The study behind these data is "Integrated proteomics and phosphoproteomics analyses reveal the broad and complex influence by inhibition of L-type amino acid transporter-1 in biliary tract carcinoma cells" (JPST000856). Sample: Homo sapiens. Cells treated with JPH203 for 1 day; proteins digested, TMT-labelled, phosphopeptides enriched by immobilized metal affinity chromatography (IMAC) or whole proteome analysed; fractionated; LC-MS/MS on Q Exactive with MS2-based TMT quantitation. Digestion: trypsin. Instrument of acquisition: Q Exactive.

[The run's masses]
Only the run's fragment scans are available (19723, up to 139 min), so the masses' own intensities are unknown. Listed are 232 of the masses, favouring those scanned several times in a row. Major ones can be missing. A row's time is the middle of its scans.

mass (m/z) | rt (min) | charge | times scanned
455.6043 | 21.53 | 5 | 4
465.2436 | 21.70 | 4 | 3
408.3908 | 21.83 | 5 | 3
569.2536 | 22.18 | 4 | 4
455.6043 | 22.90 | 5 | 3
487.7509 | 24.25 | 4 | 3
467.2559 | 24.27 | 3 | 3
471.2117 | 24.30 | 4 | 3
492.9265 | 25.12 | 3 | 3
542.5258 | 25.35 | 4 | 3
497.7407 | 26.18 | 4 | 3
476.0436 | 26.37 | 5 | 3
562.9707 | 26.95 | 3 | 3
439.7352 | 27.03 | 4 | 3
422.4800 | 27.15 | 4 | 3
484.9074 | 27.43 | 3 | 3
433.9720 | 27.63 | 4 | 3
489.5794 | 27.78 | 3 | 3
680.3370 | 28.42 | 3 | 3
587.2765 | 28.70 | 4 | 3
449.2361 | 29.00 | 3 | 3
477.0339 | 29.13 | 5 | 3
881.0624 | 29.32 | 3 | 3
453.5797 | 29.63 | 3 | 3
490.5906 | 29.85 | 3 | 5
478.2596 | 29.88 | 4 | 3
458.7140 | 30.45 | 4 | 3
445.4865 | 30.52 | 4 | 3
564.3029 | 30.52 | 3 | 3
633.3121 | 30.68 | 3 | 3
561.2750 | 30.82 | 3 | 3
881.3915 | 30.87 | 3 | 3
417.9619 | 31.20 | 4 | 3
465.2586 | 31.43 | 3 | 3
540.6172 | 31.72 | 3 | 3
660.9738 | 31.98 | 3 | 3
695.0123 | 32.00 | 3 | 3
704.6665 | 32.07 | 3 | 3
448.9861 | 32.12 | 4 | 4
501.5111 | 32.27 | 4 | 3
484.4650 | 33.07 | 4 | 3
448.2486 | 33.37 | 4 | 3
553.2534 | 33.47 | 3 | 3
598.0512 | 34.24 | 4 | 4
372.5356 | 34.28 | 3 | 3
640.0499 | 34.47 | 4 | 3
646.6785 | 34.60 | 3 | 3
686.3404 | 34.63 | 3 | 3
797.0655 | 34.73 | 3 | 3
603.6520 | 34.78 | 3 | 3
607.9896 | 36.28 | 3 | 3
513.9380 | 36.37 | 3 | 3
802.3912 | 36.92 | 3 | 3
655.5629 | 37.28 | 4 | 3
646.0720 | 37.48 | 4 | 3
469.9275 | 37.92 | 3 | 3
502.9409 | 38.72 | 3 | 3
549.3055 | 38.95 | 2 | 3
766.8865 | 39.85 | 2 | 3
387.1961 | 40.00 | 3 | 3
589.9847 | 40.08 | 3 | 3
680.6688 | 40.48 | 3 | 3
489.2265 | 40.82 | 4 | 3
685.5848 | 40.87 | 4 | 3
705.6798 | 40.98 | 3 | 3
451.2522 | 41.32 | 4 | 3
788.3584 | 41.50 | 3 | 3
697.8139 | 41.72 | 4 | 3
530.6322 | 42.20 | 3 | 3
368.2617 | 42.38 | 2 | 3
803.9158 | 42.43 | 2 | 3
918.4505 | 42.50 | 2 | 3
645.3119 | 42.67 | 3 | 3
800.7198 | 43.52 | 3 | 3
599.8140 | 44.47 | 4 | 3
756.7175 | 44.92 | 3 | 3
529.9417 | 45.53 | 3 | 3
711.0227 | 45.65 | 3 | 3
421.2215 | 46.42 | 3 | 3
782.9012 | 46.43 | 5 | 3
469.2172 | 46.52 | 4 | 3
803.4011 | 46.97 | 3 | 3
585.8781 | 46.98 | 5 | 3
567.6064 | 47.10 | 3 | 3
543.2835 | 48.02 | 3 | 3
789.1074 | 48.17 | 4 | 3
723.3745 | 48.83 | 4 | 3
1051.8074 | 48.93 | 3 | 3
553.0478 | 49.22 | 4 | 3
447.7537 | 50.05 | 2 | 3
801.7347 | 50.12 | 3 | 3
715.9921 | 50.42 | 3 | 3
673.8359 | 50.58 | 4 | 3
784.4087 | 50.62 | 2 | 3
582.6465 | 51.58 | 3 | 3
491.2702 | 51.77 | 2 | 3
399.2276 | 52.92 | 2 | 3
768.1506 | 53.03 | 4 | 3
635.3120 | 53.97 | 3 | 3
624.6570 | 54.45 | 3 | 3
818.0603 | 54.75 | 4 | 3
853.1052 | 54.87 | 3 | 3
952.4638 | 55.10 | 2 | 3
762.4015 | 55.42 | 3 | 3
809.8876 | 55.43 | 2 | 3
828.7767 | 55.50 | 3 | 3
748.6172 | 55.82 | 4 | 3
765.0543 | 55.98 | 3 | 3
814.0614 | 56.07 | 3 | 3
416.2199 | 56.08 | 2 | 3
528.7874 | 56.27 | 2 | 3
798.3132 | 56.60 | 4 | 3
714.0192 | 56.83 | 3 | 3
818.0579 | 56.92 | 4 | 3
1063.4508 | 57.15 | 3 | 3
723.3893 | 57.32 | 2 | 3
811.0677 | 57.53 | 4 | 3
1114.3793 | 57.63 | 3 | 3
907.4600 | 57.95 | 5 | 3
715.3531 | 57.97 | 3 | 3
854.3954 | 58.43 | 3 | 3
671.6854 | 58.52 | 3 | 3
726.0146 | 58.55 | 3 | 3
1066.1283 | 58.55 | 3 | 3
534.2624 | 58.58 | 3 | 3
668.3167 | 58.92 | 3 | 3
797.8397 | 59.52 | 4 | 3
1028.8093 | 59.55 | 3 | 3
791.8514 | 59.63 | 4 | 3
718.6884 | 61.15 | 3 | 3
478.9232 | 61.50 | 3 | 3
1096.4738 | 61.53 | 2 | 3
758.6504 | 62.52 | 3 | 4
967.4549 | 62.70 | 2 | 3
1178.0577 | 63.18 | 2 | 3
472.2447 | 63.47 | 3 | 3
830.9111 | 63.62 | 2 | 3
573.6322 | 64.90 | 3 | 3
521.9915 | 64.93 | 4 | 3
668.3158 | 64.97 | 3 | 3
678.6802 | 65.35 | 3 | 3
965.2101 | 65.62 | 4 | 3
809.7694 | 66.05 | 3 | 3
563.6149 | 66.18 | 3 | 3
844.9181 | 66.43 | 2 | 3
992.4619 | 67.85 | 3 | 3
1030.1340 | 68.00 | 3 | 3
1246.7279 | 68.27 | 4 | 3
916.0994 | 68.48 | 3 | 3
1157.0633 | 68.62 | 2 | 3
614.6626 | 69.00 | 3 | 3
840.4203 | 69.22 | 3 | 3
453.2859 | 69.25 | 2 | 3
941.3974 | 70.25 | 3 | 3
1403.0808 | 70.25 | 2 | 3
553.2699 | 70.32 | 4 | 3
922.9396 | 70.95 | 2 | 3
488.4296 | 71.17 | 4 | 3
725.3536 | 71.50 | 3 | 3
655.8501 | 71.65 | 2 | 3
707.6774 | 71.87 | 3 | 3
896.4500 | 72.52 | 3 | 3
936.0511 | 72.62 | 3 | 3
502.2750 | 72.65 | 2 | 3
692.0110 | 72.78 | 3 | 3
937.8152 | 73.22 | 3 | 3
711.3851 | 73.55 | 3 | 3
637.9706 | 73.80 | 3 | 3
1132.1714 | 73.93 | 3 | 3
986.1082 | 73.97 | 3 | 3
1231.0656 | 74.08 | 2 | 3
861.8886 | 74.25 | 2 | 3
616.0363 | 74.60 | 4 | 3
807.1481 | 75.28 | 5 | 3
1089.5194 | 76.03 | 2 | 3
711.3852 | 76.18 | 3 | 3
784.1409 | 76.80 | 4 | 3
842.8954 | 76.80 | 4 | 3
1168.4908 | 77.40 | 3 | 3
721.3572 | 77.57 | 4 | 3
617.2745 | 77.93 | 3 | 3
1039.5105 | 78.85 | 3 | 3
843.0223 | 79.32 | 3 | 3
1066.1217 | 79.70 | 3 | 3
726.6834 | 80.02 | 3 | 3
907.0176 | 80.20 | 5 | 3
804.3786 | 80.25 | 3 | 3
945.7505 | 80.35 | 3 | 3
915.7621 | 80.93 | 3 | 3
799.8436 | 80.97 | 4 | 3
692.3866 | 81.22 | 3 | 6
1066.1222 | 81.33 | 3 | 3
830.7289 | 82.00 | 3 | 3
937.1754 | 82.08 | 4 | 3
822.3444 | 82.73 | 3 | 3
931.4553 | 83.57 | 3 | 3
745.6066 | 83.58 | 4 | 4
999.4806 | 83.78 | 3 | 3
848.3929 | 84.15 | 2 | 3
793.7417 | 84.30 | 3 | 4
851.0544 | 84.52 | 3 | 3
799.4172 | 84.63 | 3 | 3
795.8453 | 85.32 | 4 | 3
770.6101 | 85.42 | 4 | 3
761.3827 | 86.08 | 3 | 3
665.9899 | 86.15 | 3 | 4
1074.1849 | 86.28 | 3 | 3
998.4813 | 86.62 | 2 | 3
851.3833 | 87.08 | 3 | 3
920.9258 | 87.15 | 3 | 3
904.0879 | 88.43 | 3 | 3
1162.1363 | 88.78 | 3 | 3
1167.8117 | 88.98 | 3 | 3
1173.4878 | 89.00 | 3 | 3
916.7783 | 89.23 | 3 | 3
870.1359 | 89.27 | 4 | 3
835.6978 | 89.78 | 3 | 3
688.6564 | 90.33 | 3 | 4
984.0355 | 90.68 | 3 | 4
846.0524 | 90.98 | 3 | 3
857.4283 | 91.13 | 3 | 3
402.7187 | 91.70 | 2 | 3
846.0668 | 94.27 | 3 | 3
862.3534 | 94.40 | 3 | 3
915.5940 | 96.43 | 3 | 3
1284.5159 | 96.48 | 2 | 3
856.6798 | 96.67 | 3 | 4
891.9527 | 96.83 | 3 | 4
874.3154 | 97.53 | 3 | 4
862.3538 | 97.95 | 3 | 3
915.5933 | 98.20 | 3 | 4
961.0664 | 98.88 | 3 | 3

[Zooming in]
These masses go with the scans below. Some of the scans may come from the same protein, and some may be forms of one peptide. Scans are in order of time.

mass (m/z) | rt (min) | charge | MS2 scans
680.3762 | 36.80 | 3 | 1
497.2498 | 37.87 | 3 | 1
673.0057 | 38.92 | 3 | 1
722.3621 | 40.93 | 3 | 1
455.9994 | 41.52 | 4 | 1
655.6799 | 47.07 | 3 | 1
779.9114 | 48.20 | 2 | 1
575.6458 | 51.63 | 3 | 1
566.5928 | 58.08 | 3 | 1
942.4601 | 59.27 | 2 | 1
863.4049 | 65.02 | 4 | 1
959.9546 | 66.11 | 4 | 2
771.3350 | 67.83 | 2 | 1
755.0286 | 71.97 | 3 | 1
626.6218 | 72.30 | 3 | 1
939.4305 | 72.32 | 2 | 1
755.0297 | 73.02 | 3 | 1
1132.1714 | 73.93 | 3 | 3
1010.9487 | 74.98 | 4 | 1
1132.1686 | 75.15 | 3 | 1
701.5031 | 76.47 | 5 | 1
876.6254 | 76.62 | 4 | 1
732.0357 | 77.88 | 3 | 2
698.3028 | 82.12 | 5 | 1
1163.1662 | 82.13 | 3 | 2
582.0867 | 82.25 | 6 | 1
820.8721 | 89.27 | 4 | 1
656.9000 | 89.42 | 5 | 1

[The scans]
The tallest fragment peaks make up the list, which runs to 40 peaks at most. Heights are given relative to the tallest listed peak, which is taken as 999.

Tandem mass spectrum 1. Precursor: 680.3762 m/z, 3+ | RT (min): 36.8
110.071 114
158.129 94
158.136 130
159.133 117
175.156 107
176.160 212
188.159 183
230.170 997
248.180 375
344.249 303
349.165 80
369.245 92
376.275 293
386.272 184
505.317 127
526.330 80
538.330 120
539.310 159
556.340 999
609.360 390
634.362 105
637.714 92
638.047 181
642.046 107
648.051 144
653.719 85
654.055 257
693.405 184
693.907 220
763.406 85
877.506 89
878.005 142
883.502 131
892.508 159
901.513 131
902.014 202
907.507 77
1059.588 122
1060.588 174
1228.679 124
Match: (tmt)-RST(ph)PAPK(tmt)EEEK(tmt)
Assignment confidence: fairly high, 90%
Lower-ranked matches: (tmt)-RS(ph)TPAPK(tmt)EEEK(tmt) [very low, 10%]
Same sequence; the site is what is uncertain.
Protein: E3 ubiquitin-protein ligase UBR5 (UBR5, O95071)
Fragment assignments (best match): intact tag 230.170; y1 376.275; b1 386.272; y2 505.317; b3-H3PO4 556.340; y6 2+ 609.360; y3 634.362; y8 2+ 693.405; y8 2+ isotope 693.907; y4 763.406

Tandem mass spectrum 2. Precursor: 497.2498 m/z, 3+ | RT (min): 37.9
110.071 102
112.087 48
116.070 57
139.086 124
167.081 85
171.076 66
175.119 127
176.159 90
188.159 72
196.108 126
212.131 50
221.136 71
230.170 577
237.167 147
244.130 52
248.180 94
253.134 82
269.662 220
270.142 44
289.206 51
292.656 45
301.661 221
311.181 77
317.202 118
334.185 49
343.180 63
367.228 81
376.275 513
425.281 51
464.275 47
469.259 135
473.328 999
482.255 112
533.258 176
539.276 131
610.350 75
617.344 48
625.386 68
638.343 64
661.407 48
Match: (tmt)-SM(ox)S(ph)PTSTPK(tmt)
Assignment confidence: fairly high, 90%
Lower-ranked matches: (tmt)-SM(ox)SPT(ph)STPK(tmt) [very low, 5%]
Same sequence; the site is what is uncertain.
Protein: Pre-mRNA cleavage complex 2 protein Pcf11 (PCF11, O94913)
Fragment assignments (best match): intact tag 230.170; y2 2+ 237.167; a1 289.206; b1 317.202; y1 376.275; y2 473.328; b3-H3PO4 533.258; y4 661.407

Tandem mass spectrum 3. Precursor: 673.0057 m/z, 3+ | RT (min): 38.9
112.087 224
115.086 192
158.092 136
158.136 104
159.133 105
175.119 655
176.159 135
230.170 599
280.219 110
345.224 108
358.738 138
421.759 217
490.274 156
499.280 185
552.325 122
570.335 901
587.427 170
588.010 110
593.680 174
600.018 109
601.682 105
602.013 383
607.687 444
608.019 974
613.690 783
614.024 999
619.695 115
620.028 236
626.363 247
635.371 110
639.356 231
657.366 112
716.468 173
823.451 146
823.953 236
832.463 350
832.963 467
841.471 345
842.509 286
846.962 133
Match: (tmt)-K(tmt)EGS(ph)PSRS(ph)PQGLR
Assignment confidence: medium, 80%
Lower-ranked matches: (tmt)-K(tmt)EGS(ph)PS(ph)RSPQGLR [very low, 20%]
Same sequence; the site is what is uncertain.
Protein: Ankyrin repeat domain-containing protein SOWAHB (SOWAHB, A6NEL2)
Fragment assignments (best match): immonium R-NH3 112.087; y1-NH3 158.092; y1 175.119; intact tag 230.170; y3 345.224; b2 2+ 358.738; b4-H3PO4 2+ 421.759; y9-H3PO4 2+ 490.274; y5 570.335; b1 587.427; y6-H3PO4 639.356; b2 716.468; b4-H3PO4 842.509

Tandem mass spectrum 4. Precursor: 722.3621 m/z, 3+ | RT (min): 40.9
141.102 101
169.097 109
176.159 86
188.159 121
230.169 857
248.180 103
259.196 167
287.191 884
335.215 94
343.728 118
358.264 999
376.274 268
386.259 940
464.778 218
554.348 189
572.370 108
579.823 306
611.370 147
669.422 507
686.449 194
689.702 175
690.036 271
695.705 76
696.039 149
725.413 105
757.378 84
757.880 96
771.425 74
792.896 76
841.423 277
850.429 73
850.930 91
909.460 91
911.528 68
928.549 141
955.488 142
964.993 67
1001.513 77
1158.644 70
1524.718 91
Match: (tmt)-GVPAGNS(ph)DTEGGQPGRK(tmt)
Assignment confidence: high, 99%
Protein: Apoptotic chromatin condensation inducer in the nucleus (ACIN1, Q9UKV3)
Fragment assignments: internal-PA-CO 141.102; internal-PA 169.097; intact tag 230.169; a1 259.196; b1 287.191; y4-NH3 2+ 335.215; y4 2+ 343.728; a2 358.264; y1 376.274; b2 386.259; y7 2+ 464.778; b4 554.348; y3-NH3 572.370; y9 2+ 579.823; b5 611.370; y4-NH3 669.422; y4 686.449; p-H3PO4 3+ 689.702; p-H3PO4 3+ isotope 690.036; b6 725.413; y13-H3PO4 2+ 757.378; y13-H3PO4 2+ isotope 757.880; y14-H3PO4 2+ 792.896; y15-H3PO4 2+ 841.423; b8-H3PO4 909.460; y7-NH3 911.528; y7 928.549; y9 1158.644

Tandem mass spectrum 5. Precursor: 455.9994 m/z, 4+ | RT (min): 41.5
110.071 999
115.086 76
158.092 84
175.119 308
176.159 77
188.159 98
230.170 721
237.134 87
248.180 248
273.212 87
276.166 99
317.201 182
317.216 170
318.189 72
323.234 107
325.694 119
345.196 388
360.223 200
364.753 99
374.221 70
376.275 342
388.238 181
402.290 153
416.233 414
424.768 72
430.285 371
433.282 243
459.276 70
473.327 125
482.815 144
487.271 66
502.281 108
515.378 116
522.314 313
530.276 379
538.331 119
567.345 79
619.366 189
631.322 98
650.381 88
Match: (tmt)-DANTQVHT(ph)LRK(tmt)
Assignment confidence: high, 99%
Protein: Formin-like protein 2 (FMNL2, Q96PY5)
Fragment assignments: immonium H 110.071; intact tag 230.170; internal-VH 237.134; y4 3+ 276.166; a1 317.201; y3 2+ 323.234; b1 345.196; y4-H3PO4 2+ 364.753; y1 376.275; a2 388.238; b2 416.233; y5-H3PO4 2+ 433.282; y6-H3PO4 2+ 482.815; a3 502.281; b3 530.276; b4 631.322

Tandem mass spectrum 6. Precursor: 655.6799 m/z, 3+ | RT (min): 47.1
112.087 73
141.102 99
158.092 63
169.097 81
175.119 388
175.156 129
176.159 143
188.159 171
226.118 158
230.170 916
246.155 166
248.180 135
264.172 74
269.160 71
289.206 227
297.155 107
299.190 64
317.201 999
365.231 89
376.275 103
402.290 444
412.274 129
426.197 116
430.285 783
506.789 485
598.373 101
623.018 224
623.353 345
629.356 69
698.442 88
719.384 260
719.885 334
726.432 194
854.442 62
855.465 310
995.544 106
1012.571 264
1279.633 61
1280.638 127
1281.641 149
Match: (tmt)-SIPAGAEPGEK(tmt)GS(ph)AR
Assignment confidence: high, 99%
Protein: Jupiter microtubule associated homolog 2 (JPT2, Q9H910)
Fragment assignments: immonium R-NH3 112.087; internal-PA-CO 141.102; y1-NH3 158.092; internal-PA 169.097; y1 175.119; internal-PAG 226.118; intact tag 230.170; y2 246.155; a1 289.206; internal-PAGA 297.155; b1 317.201; y5-H3PO4 2+ 365.231; a2 402.290; b2-H2O 412.274; internal-PAGAE 426.197; b2 430.285; y8-H3PO4 2+ 506.789; b4 598.373; p-H3PO4 3+ 623.018; p-H3PO4 3+ isotope 623.353; a6 698.442; y13-H3PO4 2+ 719.384; y13-H3PO4 2+ isotope 719.885; b6 726.432; y8-H3PO4 1012.571

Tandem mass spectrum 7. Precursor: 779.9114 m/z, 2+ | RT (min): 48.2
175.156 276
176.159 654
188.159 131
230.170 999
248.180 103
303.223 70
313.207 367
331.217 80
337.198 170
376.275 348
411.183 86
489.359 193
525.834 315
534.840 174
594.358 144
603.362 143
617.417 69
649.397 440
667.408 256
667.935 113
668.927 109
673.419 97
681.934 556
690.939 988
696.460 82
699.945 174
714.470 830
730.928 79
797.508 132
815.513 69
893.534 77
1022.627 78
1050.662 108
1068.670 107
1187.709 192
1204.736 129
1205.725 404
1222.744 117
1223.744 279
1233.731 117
Match: (tmt)-T(ph)PRT(ph)PQLK(tmt)
Assignment confidence: high, 99%
Protein: La-related protein 1 (LARP1, Q6PKG0)
Fragment assignments: intact tag 230.170; y1 376.275; b1 411.183; y2 489.359; y7-H3PO4 2+ 525.834; y3 617.417; y4-H2O 696.460; y4 714.470; p-H3PO4 2+ 730.928; y5-H3PO4 797.508; y7-H3PO4 1050.662

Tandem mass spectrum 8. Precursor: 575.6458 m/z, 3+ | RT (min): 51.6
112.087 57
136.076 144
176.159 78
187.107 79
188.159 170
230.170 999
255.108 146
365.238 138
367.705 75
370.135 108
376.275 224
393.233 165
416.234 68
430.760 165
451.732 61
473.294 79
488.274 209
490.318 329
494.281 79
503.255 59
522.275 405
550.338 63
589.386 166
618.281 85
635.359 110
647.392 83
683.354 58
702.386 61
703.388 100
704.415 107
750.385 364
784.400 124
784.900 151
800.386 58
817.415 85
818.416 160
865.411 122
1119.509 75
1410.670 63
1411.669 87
Match: (tmt)-YEIDDRDVNK(tmt)
Assignment confidence: high, 99%
Protein: La-related protein 1 (LARP1, Q6PKG0)
Fragment assignments: immonium R-NH3 112.087; immonium Y 136.076; intact tag 230.170; a1 365.238; y1 376.275; b1 393.233; y5 2+ 430.760; y2-NH3 473.294; y6 2+ 488.274; y2 490.318; a2 494.281; b2 522.275; y3 589.386; b3 635.359; y4 704.415; b4 750.385; b5 865.411; b7-NH3 1119.509

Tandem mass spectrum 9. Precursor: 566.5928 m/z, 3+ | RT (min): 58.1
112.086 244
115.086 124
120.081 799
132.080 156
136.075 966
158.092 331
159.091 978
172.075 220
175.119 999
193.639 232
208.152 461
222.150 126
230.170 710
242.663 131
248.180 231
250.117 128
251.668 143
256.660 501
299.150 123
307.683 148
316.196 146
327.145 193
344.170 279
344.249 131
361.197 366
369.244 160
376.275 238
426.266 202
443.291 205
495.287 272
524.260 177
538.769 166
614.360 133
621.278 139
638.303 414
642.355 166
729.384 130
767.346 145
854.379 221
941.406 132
Match: (tmt)-RGS(ph)FSSENYWR
Assignment confidence: high, 98%
Protein: RNA demethylase ALKBH5 (ALKBH5, Q6P6C2)
Fragment assignments: immonium R-NH3 112.086; immonium F 120.081; immonium Y 136.075; y1-NH3 158.092; immonium W 159.091; y1 175.119; b1 2+ 193.639; b2 2+ 222.150; intact tag 230.170; b3-H3PO4 2+ 256.660; y2-NH3 344.170; y2 361.197; b2-NH3 426.266; b2 443.291; y3 524.260; b8-H3PO4 2+ 538.769; y4-NH3 621.278; y4 638.303; y5 767.346; y6 854.379; y7 941.406

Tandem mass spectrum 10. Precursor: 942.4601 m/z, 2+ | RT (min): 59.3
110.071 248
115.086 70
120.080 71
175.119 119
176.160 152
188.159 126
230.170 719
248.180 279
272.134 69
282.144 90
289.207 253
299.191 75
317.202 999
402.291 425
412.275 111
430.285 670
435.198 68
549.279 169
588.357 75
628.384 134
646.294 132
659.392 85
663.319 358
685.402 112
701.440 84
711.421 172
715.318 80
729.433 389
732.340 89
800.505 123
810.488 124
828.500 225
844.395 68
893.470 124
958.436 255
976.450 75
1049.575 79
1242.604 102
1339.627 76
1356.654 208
Match: (tmt)-SLPTTVPES(ph)PNYRN
Assignment confidence: high, 99%
Protein: La-related protein 1 (LARP1, Q6PKG0)
Fragment assignments: intact tag 230.170; y2-NH3 272.134; a1 289.207; b1 317.202; a2 402.291; b2-H2O 412.275; b2 430.285; y3-NH3 435.198; b4 628.384; y5-NH3 646.294; y5 663.319; a5 701.440; b5-H2O 711.421; b5 729.433; y6-H3PO4 732.340; a6 800.505; b6-H2O 810.488; b6 828.500; p-H3PO4 2+ 893.470; y8-H3PO4 958.436; y12-H3PO4 1356.654

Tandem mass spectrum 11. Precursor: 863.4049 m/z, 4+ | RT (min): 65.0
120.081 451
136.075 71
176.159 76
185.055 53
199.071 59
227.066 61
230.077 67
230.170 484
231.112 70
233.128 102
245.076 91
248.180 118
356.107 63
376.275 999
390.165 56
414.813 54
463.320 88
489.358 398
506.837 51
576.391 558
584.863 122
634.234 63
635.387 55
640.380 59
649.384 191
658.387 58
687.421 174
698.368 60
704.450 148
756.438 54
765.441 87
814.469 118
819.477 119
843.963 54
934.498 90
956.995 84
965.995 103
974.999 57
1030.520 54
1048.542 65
Match: (tmt)-RK(tmt)LS(ph)SSSEPY(ph)EEDEFNDDQSIK(tmt)
Assignment confidence: very low, 30%
Lower-ranked matches: (tmt)-RK(tmt)LS(ph)SSS(ph)EPYEEDEFNDDQSIK(tmt) [very low, 25%]; (tmt)-RK(tmt)LS(ph)SS(ph)SEPYEEDEFNDDQSIK(tmt) [very low, 20%]; something unlisted [very low, 25%]
Same sequence; the site is what is uncertain.
Protein: SWI/SNF-related matrix-associated actin-dependent regulator of chromatin subfamily A containing DEAD/H box 1 (SMARCAD1, Q9H4L7), if the peptide is right
Fragment assignments (best match): immonium F 120.081; immonium Y 136.075; internal-ED-H2O 227.066; internal-ND 230.077; intact tag 230.170; internal-ED 245.076; y1 376.275; b4-H3PO4 2+ 463.320; y2 489.358; b5-H3PO4 2+ 506.837; y3 576.391; b8-H3PO4 2+ 658.387; y4-NH3 687.421; b8-H2O 2+ 698.368; y4 704.450; y5 819.477; y6 934.498; y7-H2O 1030.520; y7 1048.542

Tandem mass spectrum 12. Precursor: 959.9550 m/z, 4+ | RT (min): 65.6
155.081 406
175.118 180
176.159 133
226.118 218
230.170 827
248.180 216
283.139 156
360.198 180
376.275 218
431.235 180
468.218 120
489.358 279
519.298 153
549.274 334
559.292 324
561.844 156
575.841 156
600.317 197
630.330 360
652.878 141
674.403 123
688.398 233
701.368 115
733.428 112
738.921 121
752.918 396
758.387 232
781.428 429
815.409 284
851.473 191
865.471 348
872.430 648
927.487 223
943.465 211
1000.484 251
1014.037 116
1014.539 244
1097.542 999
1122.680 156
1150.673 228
Match: (tmt)-ESPRPLQLPGAEGPAIS(ph)DGEEGGGEPGAGGGAAGAAGAGR
Assignment confidence: high, 99%
Protein: La-related protein 1 (LARP1, Q6PKG0)
Fragment assignments: internal-PG 155.081; y1 175.118; internal-PGA 226.118; intact tag 230.170; internal-PGAG 283.139; y4 360.198; y5 431.235; b7 2+ 519.298; y15 2+ 549.274; y7 559.292; b8 2+ 575.841; y8 630.330; b10 2+ 652.878; b11 2+ 688.398; y9 701.368; b12 2+ 752.918; y10 758.387; b13 2+ 781.428; y11 815.409; b15 2+ 865.471; y12 872.430; y13 943.465; y14 1000.484; b18-H3PO4 2+ 1014.037; b18-H3PO4 2+ isotope 1014.539; y15 1097.542; a8 1122.680; b8 1150.673

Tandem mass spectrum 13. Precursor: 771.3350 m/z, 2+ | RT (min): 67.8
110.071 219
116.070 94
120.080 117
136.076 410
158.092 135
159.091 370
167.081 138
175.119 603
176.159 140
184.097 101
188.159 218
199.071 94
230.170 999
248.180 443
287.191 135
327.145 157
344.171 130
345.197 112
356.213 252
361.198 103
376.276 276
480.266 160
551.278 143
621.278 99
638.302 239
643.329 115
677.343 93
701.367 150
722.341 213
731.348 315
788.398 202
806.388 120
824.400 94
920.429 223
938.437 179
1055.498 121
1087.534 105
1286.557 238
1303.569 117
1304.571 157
Compared with scan 9, this peptide measures about 156.10 Da lighter. The peaks in common include that scan's y1, y2 and y4. Shifted by that mass: scan 9's b2 to 287.191 (b1 here).
Match: (tmt)-GS(ph)FSSENYWR
Assignment confidence: medium, 70%
Lower-ranked matches: (tmt)-GSFSS(ph)ENYWR [very low, 15%]; (tmt)-GSFS(ph)SENYWR [very low, 10%]
Same sequence; the site is what is uncertain.
Protein: RNA demethylase ALKBH5 (ALKBH5, Q6P6C2)
Fragment assignments (best match): immonium F 120.080; immonium Y 136.076; y1-NH3 158.092; immonium W 159.091; y1 175.119; intact tag 230.170; b1 287.191; y2-NH3 344.171; b2-H3PO4 356.213; y2 361.198; y4-NH3 621.278; y4 638.302; b5-H3PO4 677.343; p-H3PO4 2+ 722.341; b6-H3PO4 806.388; b7-H3PO4 920.429

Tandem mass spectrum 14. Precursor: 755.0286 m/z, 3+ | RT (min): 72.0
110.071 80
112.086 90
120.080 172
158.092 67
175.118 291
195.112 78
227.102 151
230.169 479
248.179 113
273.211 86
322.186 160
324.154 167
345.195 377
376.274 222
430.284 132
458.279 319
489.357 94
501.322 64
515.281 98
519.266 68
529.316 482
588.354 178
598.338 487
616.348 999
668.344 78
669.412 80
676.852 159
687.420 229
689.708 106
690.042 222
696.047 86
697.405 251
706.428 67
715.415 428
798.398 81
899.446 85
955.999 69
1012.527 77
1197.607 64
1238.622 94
Match: (tmt)-DLASVPPELTAS(ph)RQS(ph)FR
Assignment confidence: low, 50%
Lower-ranked matches: (tmt)-DLASVPPELT(ph)ASRQS(ph)FR [very low, 35%]; (tmt)-DLASVPPELT(ph)AS(ph)RQSFR [very low, 10%]
Same sequence; the site is what is uncertain.
Protein: Segment polarity protein dishevelled homolog DVL-3 (DVL3, Q92997)
Fragment assignments (best match): immonium R-NH3 112.086; immonium F 120.080; y1-NH3 158.092; y1 175.118; internal-PP 195.112; internal-PE 227.102; intact tag 230.169; y2 322.186; internal-PPE 324.154; b1 345.195; a2 430.284; b2 458.279; a3 501.322; y4-H3PO4 519.266; b3 529.316; a4 588.354; b4-H2O 598.338; b4 616.348; a5 687.420; b5-H2O 697.405; b5 715.415

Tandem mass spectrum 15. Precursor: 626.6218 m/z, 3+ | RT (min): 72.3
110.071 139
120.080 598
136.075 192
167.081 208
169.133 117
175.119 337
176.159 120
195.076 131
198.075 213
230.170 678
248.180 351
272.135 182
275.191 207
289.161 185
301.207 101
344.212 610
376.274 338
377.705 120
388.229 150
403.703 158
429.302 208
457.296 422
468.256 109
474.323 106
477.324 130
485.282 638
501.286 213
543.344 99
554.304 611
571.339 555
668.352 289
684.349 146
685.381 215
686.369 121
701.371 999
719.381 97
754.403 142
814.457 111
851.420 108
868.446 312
Match: (tmt)-NLNNS(ph)NLFS(ph)PVNR
Assignment confidence: high, 99%
Protein: Nuclear pore complex protein Nup98-Nup96 (NUP98, P52948)
Fragment assignments: immonium F 120.080; y1 175.119; intact tag 230.170; y2-NH3 272.135; y2 289.161; b1 344.212; y3 388.229; a2 429.302; b2 457.296; y4-NH3 468.256; y4 485.282; a3 543.344; b3 571.339; b4-NH3 668.352; b4 685.381; y6-H3PO4 701.371; b5-H3PO4 754.403; y7-H3PO4 814.457; b6-H3PO4 868.446

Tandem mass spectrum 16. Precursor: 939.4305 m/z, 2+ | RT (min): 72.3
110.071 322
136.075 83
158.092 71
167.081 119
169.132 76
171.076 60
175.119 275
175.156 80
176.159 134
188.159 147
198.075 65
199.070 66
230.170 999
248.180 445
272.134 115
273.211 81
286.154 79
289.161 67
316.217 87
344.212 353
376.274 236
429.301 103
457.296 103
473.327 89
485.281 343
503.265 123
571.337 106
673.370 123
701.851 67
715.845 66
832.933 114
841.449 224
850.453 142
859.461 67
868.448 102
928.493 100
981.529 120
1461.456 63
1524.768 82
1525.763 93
The same neutral mass as scan 15, in a different charge state and at about the same time. Recurring here: scan 15's b1, b2, b3, y1, y2 and y4.
Match: (tmt)-NLNNS(ph)NLFS(ph)PVNR
Assignment confidence: high, 99%
Protein: Nuclear pore complex protein Nup98-Nup96 (NUP98, P52948)
Fragment assignments: y1-NH3 158.092; y1 175.119; intact tag 230.170; y2-NH3 272.134; y2 289.161; a1 316.217; b1 344.212; a2 429.301; b2 457.296; y4 485.281; b3 571.337; b6-H3PO4 868.448; y8-H3PO4 928.493; b7-H3PO4 981.529

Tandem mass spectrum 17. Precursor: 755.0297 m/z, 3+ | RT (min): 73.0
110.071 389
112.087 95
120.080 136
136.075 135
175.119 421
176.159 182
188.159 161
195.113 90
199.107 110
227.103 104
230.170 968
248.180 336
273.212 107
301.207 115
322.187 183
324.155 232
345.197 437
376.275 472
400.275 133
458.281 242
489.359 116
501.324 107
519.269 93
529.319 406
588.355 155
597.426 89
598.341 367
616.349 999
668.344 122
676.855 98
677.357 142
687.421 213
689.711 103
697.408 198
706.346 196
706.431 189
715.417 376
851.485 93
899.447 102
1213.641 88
Match: (tmt)-DLASVPPELTAS(ph)RQS(ph)FR
Assignment confidence: low, 50%
Lower-ranked matches: (tmt)-DLASVPPELT(ph)ASRQS(ph)FR [very low, 35%]; (tmt)-DLASVPPELT(ph)AS(ph)RQSFR [very low, 15%]
Same sequence; the site is what is uncertain.
Protein: Segment polarity protein dishevelled homolog DVL-3 (DVL3, Q92997)
Fragment assignments (best match): immonium R-NH3 112.087; immonium F 120.080; y1 175.119; internal-PP 195.113; internal-PE-CO 199.107; internal-PE 227.103; intact tag 230.170; y2 322.187; internal-PPE 324.155; b1 345.197; b2 458.281; a3 501.324; y4-H3PO4 519.269; b3 529.319; a4 588.355; b4-H2O 598.341; b4 616.349; a5 687.421; b5-H2O 697.408; b5 715.417

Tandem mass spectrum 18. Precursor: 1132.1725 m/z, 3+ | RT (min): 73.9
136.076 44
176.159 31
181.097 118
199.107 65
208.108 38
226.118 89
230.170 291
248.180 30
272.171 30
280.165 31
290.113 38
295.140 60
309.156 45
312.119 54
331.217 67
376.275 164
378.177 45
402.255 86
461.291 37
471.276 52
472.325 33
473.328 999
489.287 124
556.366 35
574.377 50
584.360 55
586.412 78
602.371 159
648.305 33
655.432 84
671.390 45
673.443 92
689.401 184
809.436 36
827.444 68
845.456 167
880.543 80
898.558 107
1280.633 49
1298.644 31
Match: (tmt)-TASISSS(ph)PSEGT(ph)PTVGSYGC(cam)T(ph)PQSLPK(tmt)
Assignment confidence: very low, 35%
Lower-ranked matches: (tmt)-TASISSS(ph)PS(ph)EGTPTVGSYGC(cam)T(ph)PQSLPK(tmt) [very low, 10%]; (tmt)-TASISSS(ph)PSEGT(ph)PTVGS(ph)YGC(cam)TPQSLPK(tmt) [very low, 10%]; (tmt)-TASISSS(ph)PS(ph)EGT(ph)PTVGSYGC(cam)TPQSLPK(tmt) [very low, 5%]; something unlisted [low, 40%]
Same sequence; the site is what is uncertain.
Protein: La-related protein 1 (LARP1, Q6PKG0), if the peptide is right
Fragment assignments (best match): immonium Y 136.076; internal-PT-H2O 181.097; internal-PT 199.107; internal-PQ 226.118; intact tag 230.170; b1 331.217; y1 376.275; b2 402.255; a3 461.291; b3-H2O 471.276; y2 473.328; b3 489.287; a4 574.377; b4-H2O 584.360; y3 586.412; b4 602.371; y4-H2O 655.432; b5-H2O 671.390; y4 673.443; b5 689.401; b7-H3PO4 845.456; y6-H2O 880.543; y6 898.558

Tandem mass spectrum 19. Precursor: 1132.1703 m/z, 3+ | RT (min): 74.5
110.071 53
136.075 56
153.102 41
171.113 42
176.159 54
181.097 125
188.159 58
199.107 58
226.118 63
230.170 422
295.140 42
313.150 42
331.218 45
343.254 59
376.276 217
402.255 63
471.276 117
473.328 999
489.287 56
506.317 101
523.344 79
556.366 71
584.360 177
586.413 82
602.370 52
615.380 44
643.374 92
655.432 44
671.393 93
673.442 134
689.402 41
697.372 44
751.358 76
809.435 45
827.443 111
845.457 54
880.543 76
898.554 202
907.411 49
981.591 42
Match: (tmt)-TASISSS(ph)PS(ph)EGTPTVGSYGC(cam)T(ph)PQSLPK(tmt)
Assignment confidence: low, 55%
Lower-ranked matches: (tmt)-TASISS(ph)SPS(ph)EGTPTVGSYGC(cam)T(ph)PQSLPK(tmt) [very low, 20%]; (tmt)-TASISS(ph)S(ph)PSEGTPTVGSYGC(cam)T(ph)PQSLPK(tmt) [very low, 5%]; something unlisted [very low, 20%]
Same sequence; the site is what is uncertain.
Protein: La-related protein 1 (LARP1, Q6PKG0), if the peptide is right
Fragment assignments (best match): immonium Y 136.075; internal-TP-CO 171.113; internal-TP-H2O 181.097; internal-TP 199.107; internal-PQ 226.118; intact tag 230.170; internal-PQS-H2O 295.140; internal-PQS 313.150; b1 331.218; y1 376.276; b2 402.255; b3-H2O 471.276; y2 473.328; b3 489.287; b4-H2O 584.360; y3 586.413; b4 602.370; y4-H2O 655.432; b5-H2O 671.393; y4 673.442; b5 689.402; b7-H3PO4 845.457; y6-H2O 880.543; y6 898.554; y7-H3PO4 981.591

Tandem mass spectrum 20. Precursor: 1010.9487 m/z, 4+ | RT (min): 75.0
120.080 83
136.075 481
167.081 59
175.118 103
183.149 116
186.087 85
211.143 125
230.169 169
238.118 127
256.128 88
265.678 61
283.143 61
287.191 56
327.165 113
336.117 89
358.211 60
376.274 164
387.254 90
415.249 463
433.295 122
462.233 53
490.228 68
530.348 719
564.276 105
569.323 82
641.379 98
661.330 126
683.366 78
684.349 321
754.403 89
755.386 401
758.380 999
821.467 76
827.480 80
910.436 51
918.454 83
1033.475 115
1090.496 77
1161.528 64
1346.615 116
Match: (tmt)-RHGSSRS(ph)VVDMDLDDT(ph)DDGDDNAPLFYQPGK(tmt)
Assignment confidence: very low, 15%
Lower-ranked matches: (tmt)-RHGSS(ph)RS(ph)VVDMDLDDTDDGDDNAPLFYQPGK(tmt) [very low, 10%]; (tmt)-RHGS(ph)SRS(ph)VVDMDLDDTDDGDDNAPLFYQPGK(tmt) [very low, 10%]; (tmt)-RHGSS(ph)RSVVDMDLDDT(ph)DDGDDNAPLFYQPGK(tmt) [very low, 10%]; something unlisted [low, 55%]
Same sequence; the site is what is uncertain.
Protein: E3 ubiquitin-protein ligase UBR5 (UBR5, O95071), if the peptide is right
Fragment assignments (best match): immonium F 120.080; immonium Y 136.075; intact tag 230.169; y3 2+ 265.678; internal-PLF 358.211; y1 376.274; y2 433.295; y3 530.348; y4-NH3 641.379; y5 821.467

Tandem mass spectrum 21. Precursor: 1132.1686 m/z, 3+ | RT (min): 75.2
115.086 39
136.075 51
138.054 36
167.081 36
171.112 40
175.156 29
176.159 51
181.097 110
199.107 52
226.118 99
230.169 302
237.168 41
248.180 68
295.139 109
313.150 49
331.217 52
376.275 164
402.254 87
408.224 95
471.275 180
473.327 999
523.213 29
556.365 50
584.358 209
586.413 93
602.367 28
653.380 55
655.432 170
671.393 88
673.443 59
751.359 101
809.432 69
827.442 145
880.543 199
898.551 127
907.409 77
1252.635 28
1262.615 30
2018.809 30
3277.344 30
Match: (tmt)-TAS(ph)ISS(ph)S(ph)PSEGTPTVGSYGC(cam)TPQSLPK(tmt)
Assignment confidence: very low, 20%
Lower-ranked matches: (tmt)-TASIS(ph)SS(ph)PSEGTPTVGSYGC(cam)T(ph)PQSLPK(tmt) [very low, 15%]; (tmt)-TASIS(ph)SS(ph)PSEGT(ph)PTVGSYGC(cam)TPQSLPK(tmt) [very low, 10%]; (tmt)-TASIS(ph)S(ph)S(ph)PSEGTPTVGSYGC(cam)TPQSLPK(tmt) [very low, 10%]; something unlisted [low, 45%]
Same sequence; the site is what is uncertain.
Protein: La-related protein 1 (LARP1, Q6PKG0), if the peptide is right
Fragment assignments (best match): immonium Y 136.075; internal-TP-CO 171.112; internal-TP-H2O 181.097; internal-TP 199.107; internal-PQ 226.118; intact tag 230.169; y2 2+ 237.168; internal-PQS-H2O 295.139; internal-PQS 313.150; b1 331.217; y1 376.275; b2 402.254; b3-H3PO4 471.275; y2 473.327; b4-H3PO4 584.358; y3 586.413; y4-H2O 655.432; b5-H3PO4 671.393; y4 673.443; b5-H2O 751.359; y6-H2O 880.543; y6 898.551

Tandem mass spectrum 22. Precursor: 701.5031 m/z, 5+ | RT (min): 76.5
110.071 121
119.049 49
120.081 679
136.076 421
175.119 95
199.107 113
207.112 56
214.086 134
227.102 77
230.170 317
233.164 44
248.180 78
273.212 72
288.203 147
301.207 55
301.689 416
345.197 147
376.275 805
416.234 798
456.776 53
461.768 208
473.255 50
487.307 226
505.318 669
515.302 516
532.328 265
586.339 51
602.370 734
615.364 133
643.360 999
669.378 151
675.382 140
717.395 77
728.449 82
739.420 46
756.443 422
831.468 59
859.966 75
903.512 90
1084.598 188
Match: (tmt)-ADVQLFM(ox)DDDSYSHHS(ph)GLEY(ph)ADPEK(tmt)
Assignment confidence: very low, 15%
Lower-ranked matches: (tmt)-ADVQLFM(ox)DDDS(ph)YSHHSGLEY(ph)ADPEK(tmt) [very low, 10%]; (tmt)-ADVQLFM(ox)DDDS(ph)YSHHS(ph)GLEYADPEK(tmt) [very low, 10%]; (tmt)-ADVQLFM(ox)DDDSYS(ph)HHS(ph)GLEYADPEK(tmt) [very low, 10%]; something unlisted [low, 55%]
Same sequence; the site is what is uncertain.
Protein: Caveolin-2 (CAV2, P51636), if the peptide is right
Fragment assignments (best match): immonium H 110.071; immonium F 120.081; immonium Y 136.076; internal-PE-CO 199.107; internal-PE 227.102; intact tag 230.170; a1 273.212; b1 301.207; y3 2+ 301.689; y1 376.275; b2 416.234; a3 487.307; y2 505.318; b3 515.302; y3 602.370; a4 615.364; b4 643.360; y4 717.395; a5 728.449; b5-NH3 739.420; b5 756.443; b6 903.512

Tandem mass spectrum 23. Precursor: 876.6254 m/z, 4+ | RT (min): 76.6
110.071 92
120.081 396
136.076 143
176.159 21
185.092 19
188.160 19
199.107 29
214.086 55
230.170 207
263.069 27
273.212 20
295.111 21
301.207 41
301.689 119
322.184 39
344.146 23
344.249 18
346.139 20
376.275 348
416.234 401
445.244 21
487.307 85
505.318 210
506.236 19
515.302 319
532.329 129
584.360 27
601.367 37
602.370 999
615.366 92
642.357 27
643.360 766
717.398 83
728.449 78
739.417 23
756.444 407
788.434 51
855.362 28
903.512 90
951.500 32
Match: (tmt)-ADVQLFM(ox)DDDS(ph)YSHHS(ph)GLEYADPEK(tmt)
Assignment confidence: very low, 20%
Lower-ranked matches: (tmt)-ADVQLFM(ox)DDDSYS(ph)HHS(ph)GLEYADPEK(tmt) [very low, 20%]; (tmt)-ADVQLFM(ox)DDDS(ph)YS(ph)HHSGLEYADPEK(tmt) [very low, 20%]; (tmt)-ADVQLFM(ox)DDDSY(ph)SHHS(ph)GLEYADPEK(tmt) [very low, 10%]; something unlisted [very low, 30%]
Same sequence; the site is what is uncertain.
Protein: Caveolin-2 (CAV2, P51636), if the peptide is right
Fragment assignments (best match): immonium H 110.071; immonium F 120.081; immonium Y 136.076; intact tag 230.170; internal-M(ox)D 263.069; a1 273.212; internal-FM(ox) 295.111; b1 301.207; y3 2+ 301.689; y1 376.275; b2 416.234; a3 487.307; y2 505.318; b3 515.302; y3-H2O 584.360; y3 602.370; a4 615.366; b4 643.360; y4 717.398; a5 728.449; b5-NH3 739.417; b5 756.444; y5 788.434; b6 903.512; y6 951.500

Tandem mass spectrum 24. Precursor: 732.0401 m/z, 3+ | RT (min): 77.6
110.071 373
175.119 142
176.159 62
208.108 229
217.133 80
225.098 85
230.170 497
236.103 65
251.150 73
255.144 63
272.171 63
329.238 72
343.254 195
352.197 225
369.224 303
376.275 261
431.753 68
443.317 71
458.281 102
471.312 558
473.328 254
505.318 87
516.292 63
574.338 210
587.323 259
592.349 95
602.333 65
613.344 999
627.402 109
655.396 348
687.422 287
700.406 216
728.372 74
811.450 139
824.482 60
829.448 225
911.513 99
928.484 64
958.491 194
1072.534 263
Match: (tmt)-VEELEENISHLS(ph)EK(tmt)
Assignment confidence: high, 98%
Protein: Formin-like protein 2 (FMNL2, Q96PY5)
Fragment assignments: immonium H 110.071; intact tag 230.170; b1 329.238; y1 376.275; b2 458.281; y2 505.318; y3-H3PO4 574.338; b3 587.323; y4-H3PO4 687.422; b4 700.406; y5-H3PO4 824.482; b5 829.448; y6-H3PO4 911.513; b6 958.491; b7 1072.534

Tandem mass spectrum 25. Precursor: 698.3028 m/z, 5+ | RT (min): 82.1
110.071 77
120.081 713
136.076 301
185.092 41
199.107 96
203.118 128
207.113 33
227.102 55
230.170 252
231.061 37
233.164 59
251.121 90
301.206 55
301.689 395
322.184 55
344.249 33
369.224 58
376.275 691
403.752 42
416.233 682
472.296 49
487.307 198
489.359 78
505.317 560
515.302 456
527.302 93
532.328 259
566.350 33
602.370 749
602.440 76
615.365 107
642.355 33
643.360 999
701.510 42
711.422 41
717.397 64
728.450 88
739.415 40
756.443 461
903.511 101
Match: (tmt)-ADVQLFMDDDSYSHHS(ph)GLEY(ph)ADPEK(tmt)
Assignment confidence: very low, 15%
Lower-ranked matches: (tmt)-ADVQLFMDDDS(ph)YSHHSGLEY(ph)ADPEK(tmt) [very low, 10%]; (tmt)-ADVQLFMDDDSYS(ph)HHSGLEY(ph)ADPEK(tmt) [very low, 10%]; (tmt)-ADVQLFMDDDS(ph)YSHHS(ph)GLEYADPEK(tmt) [very low, 10%]; something unlisted [low, 55%]
Same sequence; the site is what is uncertain.
Protein: Caveolin-2 (CAV2, P51636), if the peptide is right
Fragment assignments (best match): immonium H 110.071; immonium F 120.081; immonium Y 136.076; internal-PE-CO 199.107; internal-PE 227.102; intact tag 230.170; internal-DD 231.061; b1 301.206; y3 2+ 301.689; y1 376.275; b2 416.233; a3 487.307; y2 505.317; b3 515.302; y3 602.370; a4 615.365; b4 643.360; y4 717.397; a5 728.450; b5-NH3 739.415; b5 756.443; b6 903.511

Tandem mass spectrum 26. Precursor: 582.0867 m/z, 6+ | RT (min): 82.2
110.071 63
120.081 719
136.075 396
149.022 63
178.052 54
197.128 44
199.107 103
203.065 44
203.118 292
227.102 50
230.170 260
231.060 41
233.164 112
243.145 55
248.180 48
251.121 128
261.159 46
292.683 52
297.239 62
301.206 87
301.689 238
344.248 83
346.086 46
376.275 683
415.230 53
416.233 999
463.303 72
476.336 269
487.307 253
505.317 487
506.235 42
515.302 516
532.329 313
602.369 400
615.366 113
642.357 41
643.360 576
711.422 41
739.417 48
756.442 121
Match: (tmt)-ADVQLFMDDDSYSHHS(ph)GLEY(ph)ADPEK(tmt)
Assignment confidence: very low, 15%
Lower-ranked matches: (tmt)-ADVQLFMDDDS(ph)YSHHSGLEY(ph)ADPEK(tmt) [very low, 10%]; (tmt)-ADVQLFMDDDS(ph)YSHHS(ph)GLEYADPEK(tmt) [very low, 10%]; (tmt)-ADVQLFMDDDSYS(ph)HHSGLEY(ph)ADPEK(tmt) [very low, 10%]; something unlisted [low, 55%]
Same sequence; the site is what is uncertain.
Protein: Caveolin-2 (CAV2, P51636), if the peptide is right
Fragment assignments (best match): immonium H 110.071; immonium F 120.081; immonium Y 136.075; internal-PE-CO 199.107; internal-DS 203.065; internal-PE 227.102; intact tag 230.170; internal-DD 231.060; internal-LF-CO 233.164; internal-LF 261.159; y3-H2O 2+ 292.683; b1 301.206; y3 2+ 301.689; internal-DDD 346.086; y1 376.275; b2 416.233; a3 487.307; y2 505.317; b3 515.302; y3 602.369; a4 615.366; b4 643.360; b5-NH3 739.417; b5 756.442

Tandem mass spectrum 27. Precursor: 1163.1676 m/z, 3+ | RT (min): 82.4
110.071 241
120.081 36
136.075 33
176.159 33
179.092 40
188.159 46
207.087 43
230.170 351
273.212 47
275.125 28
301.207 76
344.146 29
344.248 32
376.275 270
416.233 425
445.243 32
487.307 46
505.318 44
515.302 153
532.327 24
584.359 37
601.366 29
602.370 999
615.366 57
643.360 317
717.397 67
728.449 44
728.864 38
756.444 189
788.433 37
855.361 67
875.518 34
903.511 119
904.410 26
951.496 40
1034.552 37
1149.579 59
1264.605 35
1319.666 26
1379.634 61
Match: (tmt)-ADVQLFMDDDS(ph)YSHHS(ph)GLEYADPEK(tmt)
Assignment confidence: very low, 35%
Lower-ranked matches: (tmt)-ADVQLFMDDDSY(ph)SHHS(ph)GLEYADPEK(tmt) [very low, 35%]; (tmt)-ADVQLFMDDDSYS(ph)HHS(ph)GLEYADPEK(tmt) [very low, 30%]
Same sequence; the site is what is uncertain.
Protein: Caveolin-2 (CAV2, P51636)
Fragment assignments (best match): immonium H 110.071; immonium F 120.081; immonium Y 136.075; intact tag 230.170; a1 273.212; internal-HH 275.125; b1 301.207; y1 376.275; b2 416.233; a3 487.307; y2 505.318; b3 515.302; y3-H2O 584.359; y3 602.370; a4 615.366; b4 643.360; y4 717.397; a5 728.449; y11-H3PO4 2+ 728.864; b5 756.444; y5 788.433; a6 875.518; b6 903.511; y6 951.496; b7 1034.552; b8 1149.579; b9 1264.605; y10-H3PO4 1319.666; b10 1379.634

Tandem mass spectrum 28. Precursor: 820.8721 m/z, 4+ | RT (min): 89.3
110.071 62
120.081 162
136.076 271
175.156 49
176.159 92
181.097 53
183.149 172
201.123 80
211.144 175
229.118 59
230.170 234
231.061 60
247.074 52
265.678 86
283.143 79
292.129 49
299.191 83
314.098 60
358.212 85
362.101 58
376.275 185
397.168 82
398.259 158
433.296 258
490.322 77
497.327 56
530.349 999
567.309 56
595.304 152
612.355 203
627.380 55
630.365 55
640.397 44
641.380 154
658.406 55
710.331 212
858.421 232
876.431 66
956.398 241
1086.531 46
Match: (tmt)-S(ph)VVDMDLDDTDDGDDNAPLFYQPGK(tmt)
Assignment confidence: fairly high, 90%
Protein: E3 ubiquitin-protein ligase UBR5 (UBR5, O95071)
Fragment assignments: immonium F 120.081; immonium Y 136.076; internal-PL-CO 183.149; internal-DL-CO 201.123; internal-PL 211.144; internal-DL 229.118; intact tag 230.170; internal-DD 231.061; internal-DM 247.074; y3 2+ 265.678; internal-YQ 292.129; internal-PLF 358.212; internal-DMD 362.101; y1 376.275; b1 397.168; b2-H3PO4 398.259; y2 433.296; b3-H3PO4 497.327; y3 530.349; a3 567.309; b3 595.304; b4-H3PO4 612.355; y4-H2O 640.397; y4-NH3 641.380; y4 658.406; b4 710.331; b6-H3PO4 858.421; b6 956.398; b8-H3PO4 1086.531

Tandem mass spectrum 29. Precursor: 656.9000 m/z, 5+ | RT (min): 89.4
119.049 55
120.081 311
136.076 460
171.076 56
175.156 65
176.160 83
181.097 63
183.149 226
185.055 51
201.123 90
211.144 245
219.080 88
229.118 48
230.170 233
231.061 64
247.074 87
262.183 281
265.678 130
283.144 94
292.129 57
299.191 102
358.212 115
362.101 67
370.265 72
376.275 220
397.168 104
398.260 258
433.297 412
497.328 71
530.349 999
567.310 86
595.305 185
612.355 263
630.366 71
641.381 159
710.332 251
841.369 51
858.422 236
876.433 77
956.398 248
Same neutral mass as scan 28, in a different charge state and at about the same time. Recurring here: that scan's b1, b3, b4, b6, y1, y2, y3 and y3 2+.
Match: (tmt)-S(ph)VVDMDLDDTDDGDDNAPLFYQPGK(tmt)
Assignment confidence: fairly high, 90%
Protein: E3 ubiquitin-protein ligase UBR5 (UBR5, O95071)
Fragment assignments: immonium F 120.081; immonium Y 136.076; internal-PL-CO 183.149; internal-DL-CO 201.123; internal-PL 211.144; internal-DM-CO 219.080; internal-DL 229.118; intact tag 230.170; internal-DD 231.061; internal-DM 247.074; y3 2+ 265.678; internal-YQ 292.129; internal-PLF 358.212; internal-DMD 362.101; y1 376.275; b1 397.168; b2-H3PO4 398.260; y2 433.297; b3-H3PO4 497.328; y3 530.349; a3 567.310; b3 595.305; b4-H3PO4 612.355; y4-NH3 641.381; b4 710.332; b5 841.369; b6-H3PO4 858.422; b6 956.398

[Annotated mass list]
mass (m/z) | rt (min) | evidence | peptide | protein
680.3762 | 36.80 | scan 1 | (tmt)-RST(ph)PAPK(tmt)EEEK(tmt) (site uncertain) | UBR5
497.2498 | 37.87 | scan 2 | (tmt)-SM(ox)S(ph)PTSTPK(tmt) (site uncertain) | PCF11
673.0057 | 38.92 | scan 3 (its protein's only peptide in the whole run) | (tmt)-K(tmt)EGS(ph)PSRS(ph)PQGLR (site uncertain) | SOWAHB (rests on one peptide)
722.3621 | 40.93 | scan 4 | (tmt)-GVPAGNS(ph)DTEGGQPGRK(tmt) | ACIN1
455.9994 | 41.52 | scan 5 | (tmt)-DANTQVHT(ph)LRK(tmt) | FMNL2
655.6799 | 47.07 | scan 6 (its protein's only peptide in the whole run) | (tmt)-SIPAGAEPGEK(tmt)GS(ph)AR | JPT2 (rests on one peptide)
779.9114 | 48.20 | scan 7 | (tmt)-T(ph)PRT(ph)PQLK(tmt) | LARP1
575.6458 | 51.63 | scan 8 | (tmt)-YEIDDRDVNK(tmt) | LARP1
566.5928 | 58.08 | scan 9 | (tmt)-RGS(ph)FSSENYWR | ALKBH5
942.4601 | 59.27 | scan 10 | (tmt)-SLPTTVPES(ph)PNYRN | LARP1
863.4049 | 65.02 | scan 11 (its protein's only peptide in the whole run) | (tmt)-RK(tmt)LS(ph)SSSEPY(ph)EEDEFNDDQSIK(tmt) (only a guess) | SMARCAD1, if the peptide is right (rests on one peptide)
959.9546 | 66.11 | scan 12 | (tmt)-ESPRPLQLPGAEGPAIS(ph)DGEEGGGEPGAGGGAAGAAGAGR | LARP1
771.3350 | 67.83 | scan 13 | (tmt)-GS(ph)FSSENYWR (site uncertain) | ALKBH5
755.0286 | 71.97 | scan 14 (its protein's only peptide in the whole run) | (tmt)-DLASVPPELTAS(ph)RQS(ph)FR (site uncertain) | DVL3 (rests on one peptide)
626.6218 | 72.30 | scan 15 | (tmt)-NLNNS(ph)NLFS(ph)PVNR | NUP98
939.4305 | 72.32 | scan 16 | (tmt)-NLNNS(ph)NLFS(ph)PVNR | NUP98
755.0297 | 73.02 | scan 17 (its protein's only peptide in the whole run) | (tmt)-DLASVPPELTAS(ph)RQS(ph)FR (site uncertain) | DVL3 (rests on one peptide)
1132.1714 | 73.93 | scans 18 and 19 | (tmt)-TASISSS(ph)PS(ph)EGTPTVGSYGC(cam)T(ph)PQSLPK(tmt) (uncertain) | LARP1, if the peptide is right
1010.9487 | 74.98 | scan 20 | (tmt)-RHGSSRS(ph)VVDMDLDDT(ph)DDGDDNAPLFYQPGK(tmt) (only a guess) | UBR5, if the peptide is right
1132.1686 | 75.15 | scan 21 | (tmt)-TAS(ph)ISS(ph)S(ph)PSEGTPTVGSYGC(cam)TPQSLPK(tmt) (only a guess) | LARP1, if the peptide is right
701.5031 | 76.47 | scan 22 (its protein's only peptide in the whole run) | (tmt)-ADVQLFM(ox)DDDSYSHHS(ph)GLEY(ph)ADPEK(tmt) (only a guess) | CAV2, if the peptide is right (rests on one peptide)
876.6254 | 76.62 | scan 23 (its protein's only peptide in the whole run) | (tmt)-ADVQLFM(ox)DDDS(ph)YSHHS(ph)GLEYADPEK(tmt) (only a guess) | CAV2, if the peptide is right (rests on one peptide)
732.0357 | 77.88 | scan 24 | (tmt)-VEELEENISHLS(ph)EK(tmt) | FMNL2
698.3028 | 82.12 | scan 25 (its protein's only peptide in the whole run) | (tmt)-ADVQLFMDDDSYSHHS(ph)GLEY(ph)ADPEK(tmt) (only a guess) | CAV2, if the peptide is right (rests on one peptide)
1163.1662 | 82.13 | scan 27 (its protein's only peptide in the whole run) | (tmt)-ADVQLFMDDDS(ph)YSHHS(ph)GLEYADPEK(tmt) (site uncertain) | CAV2 (rests on one peptide)
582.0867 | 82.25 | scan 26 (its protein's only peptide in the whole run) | (tmt)-ADVQLFMDDDSYSHHS(ph)GLEY(ph)ADPEK(tmt) (only a guess) | CAV2, if the peptide is right (rests on one peptide)
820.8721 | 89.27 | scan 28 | (tmt)-S(ph)VVDMDLDDTDDGDDNAPLFYQPGK(tmt) | UBR5
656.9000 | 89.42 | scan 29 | (tmt)-S(ph)VVDMDLDDTDDGDDNAPLFYQPGK(tmt) | UBR5

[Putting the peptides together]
- Scans 1, 28 and 29: 2 peptides of E3 ubiquitin-protein ligase UBR5 (UBR5, O95071). These scans cover residues 635-645 and 2486-2510 of its 2799 residues. Scan 20 may belong here too.
- Scans 5 and 24: 2 peptides of Formin-like protein 2 (FMNL2, Q96PY5). These scans cover residues 395-408 and 443-453 of its 1086 residues.
- Scans 7, 8, 10 and 12: 4 peptides of La-related protein 1 (LARP1, Q6PKG0). These scans cover residues 74-113, 633-642, 766-779 and 785-792 of its 1096 residues. Scans 18, 19 and 21 may belong here too.
- Scans 9 and 13: 2 peptides of RNA demethylase ALKBH5 (ALKBH5, Q6P6C2). These scans cover residues 359-369 of its 394 residues.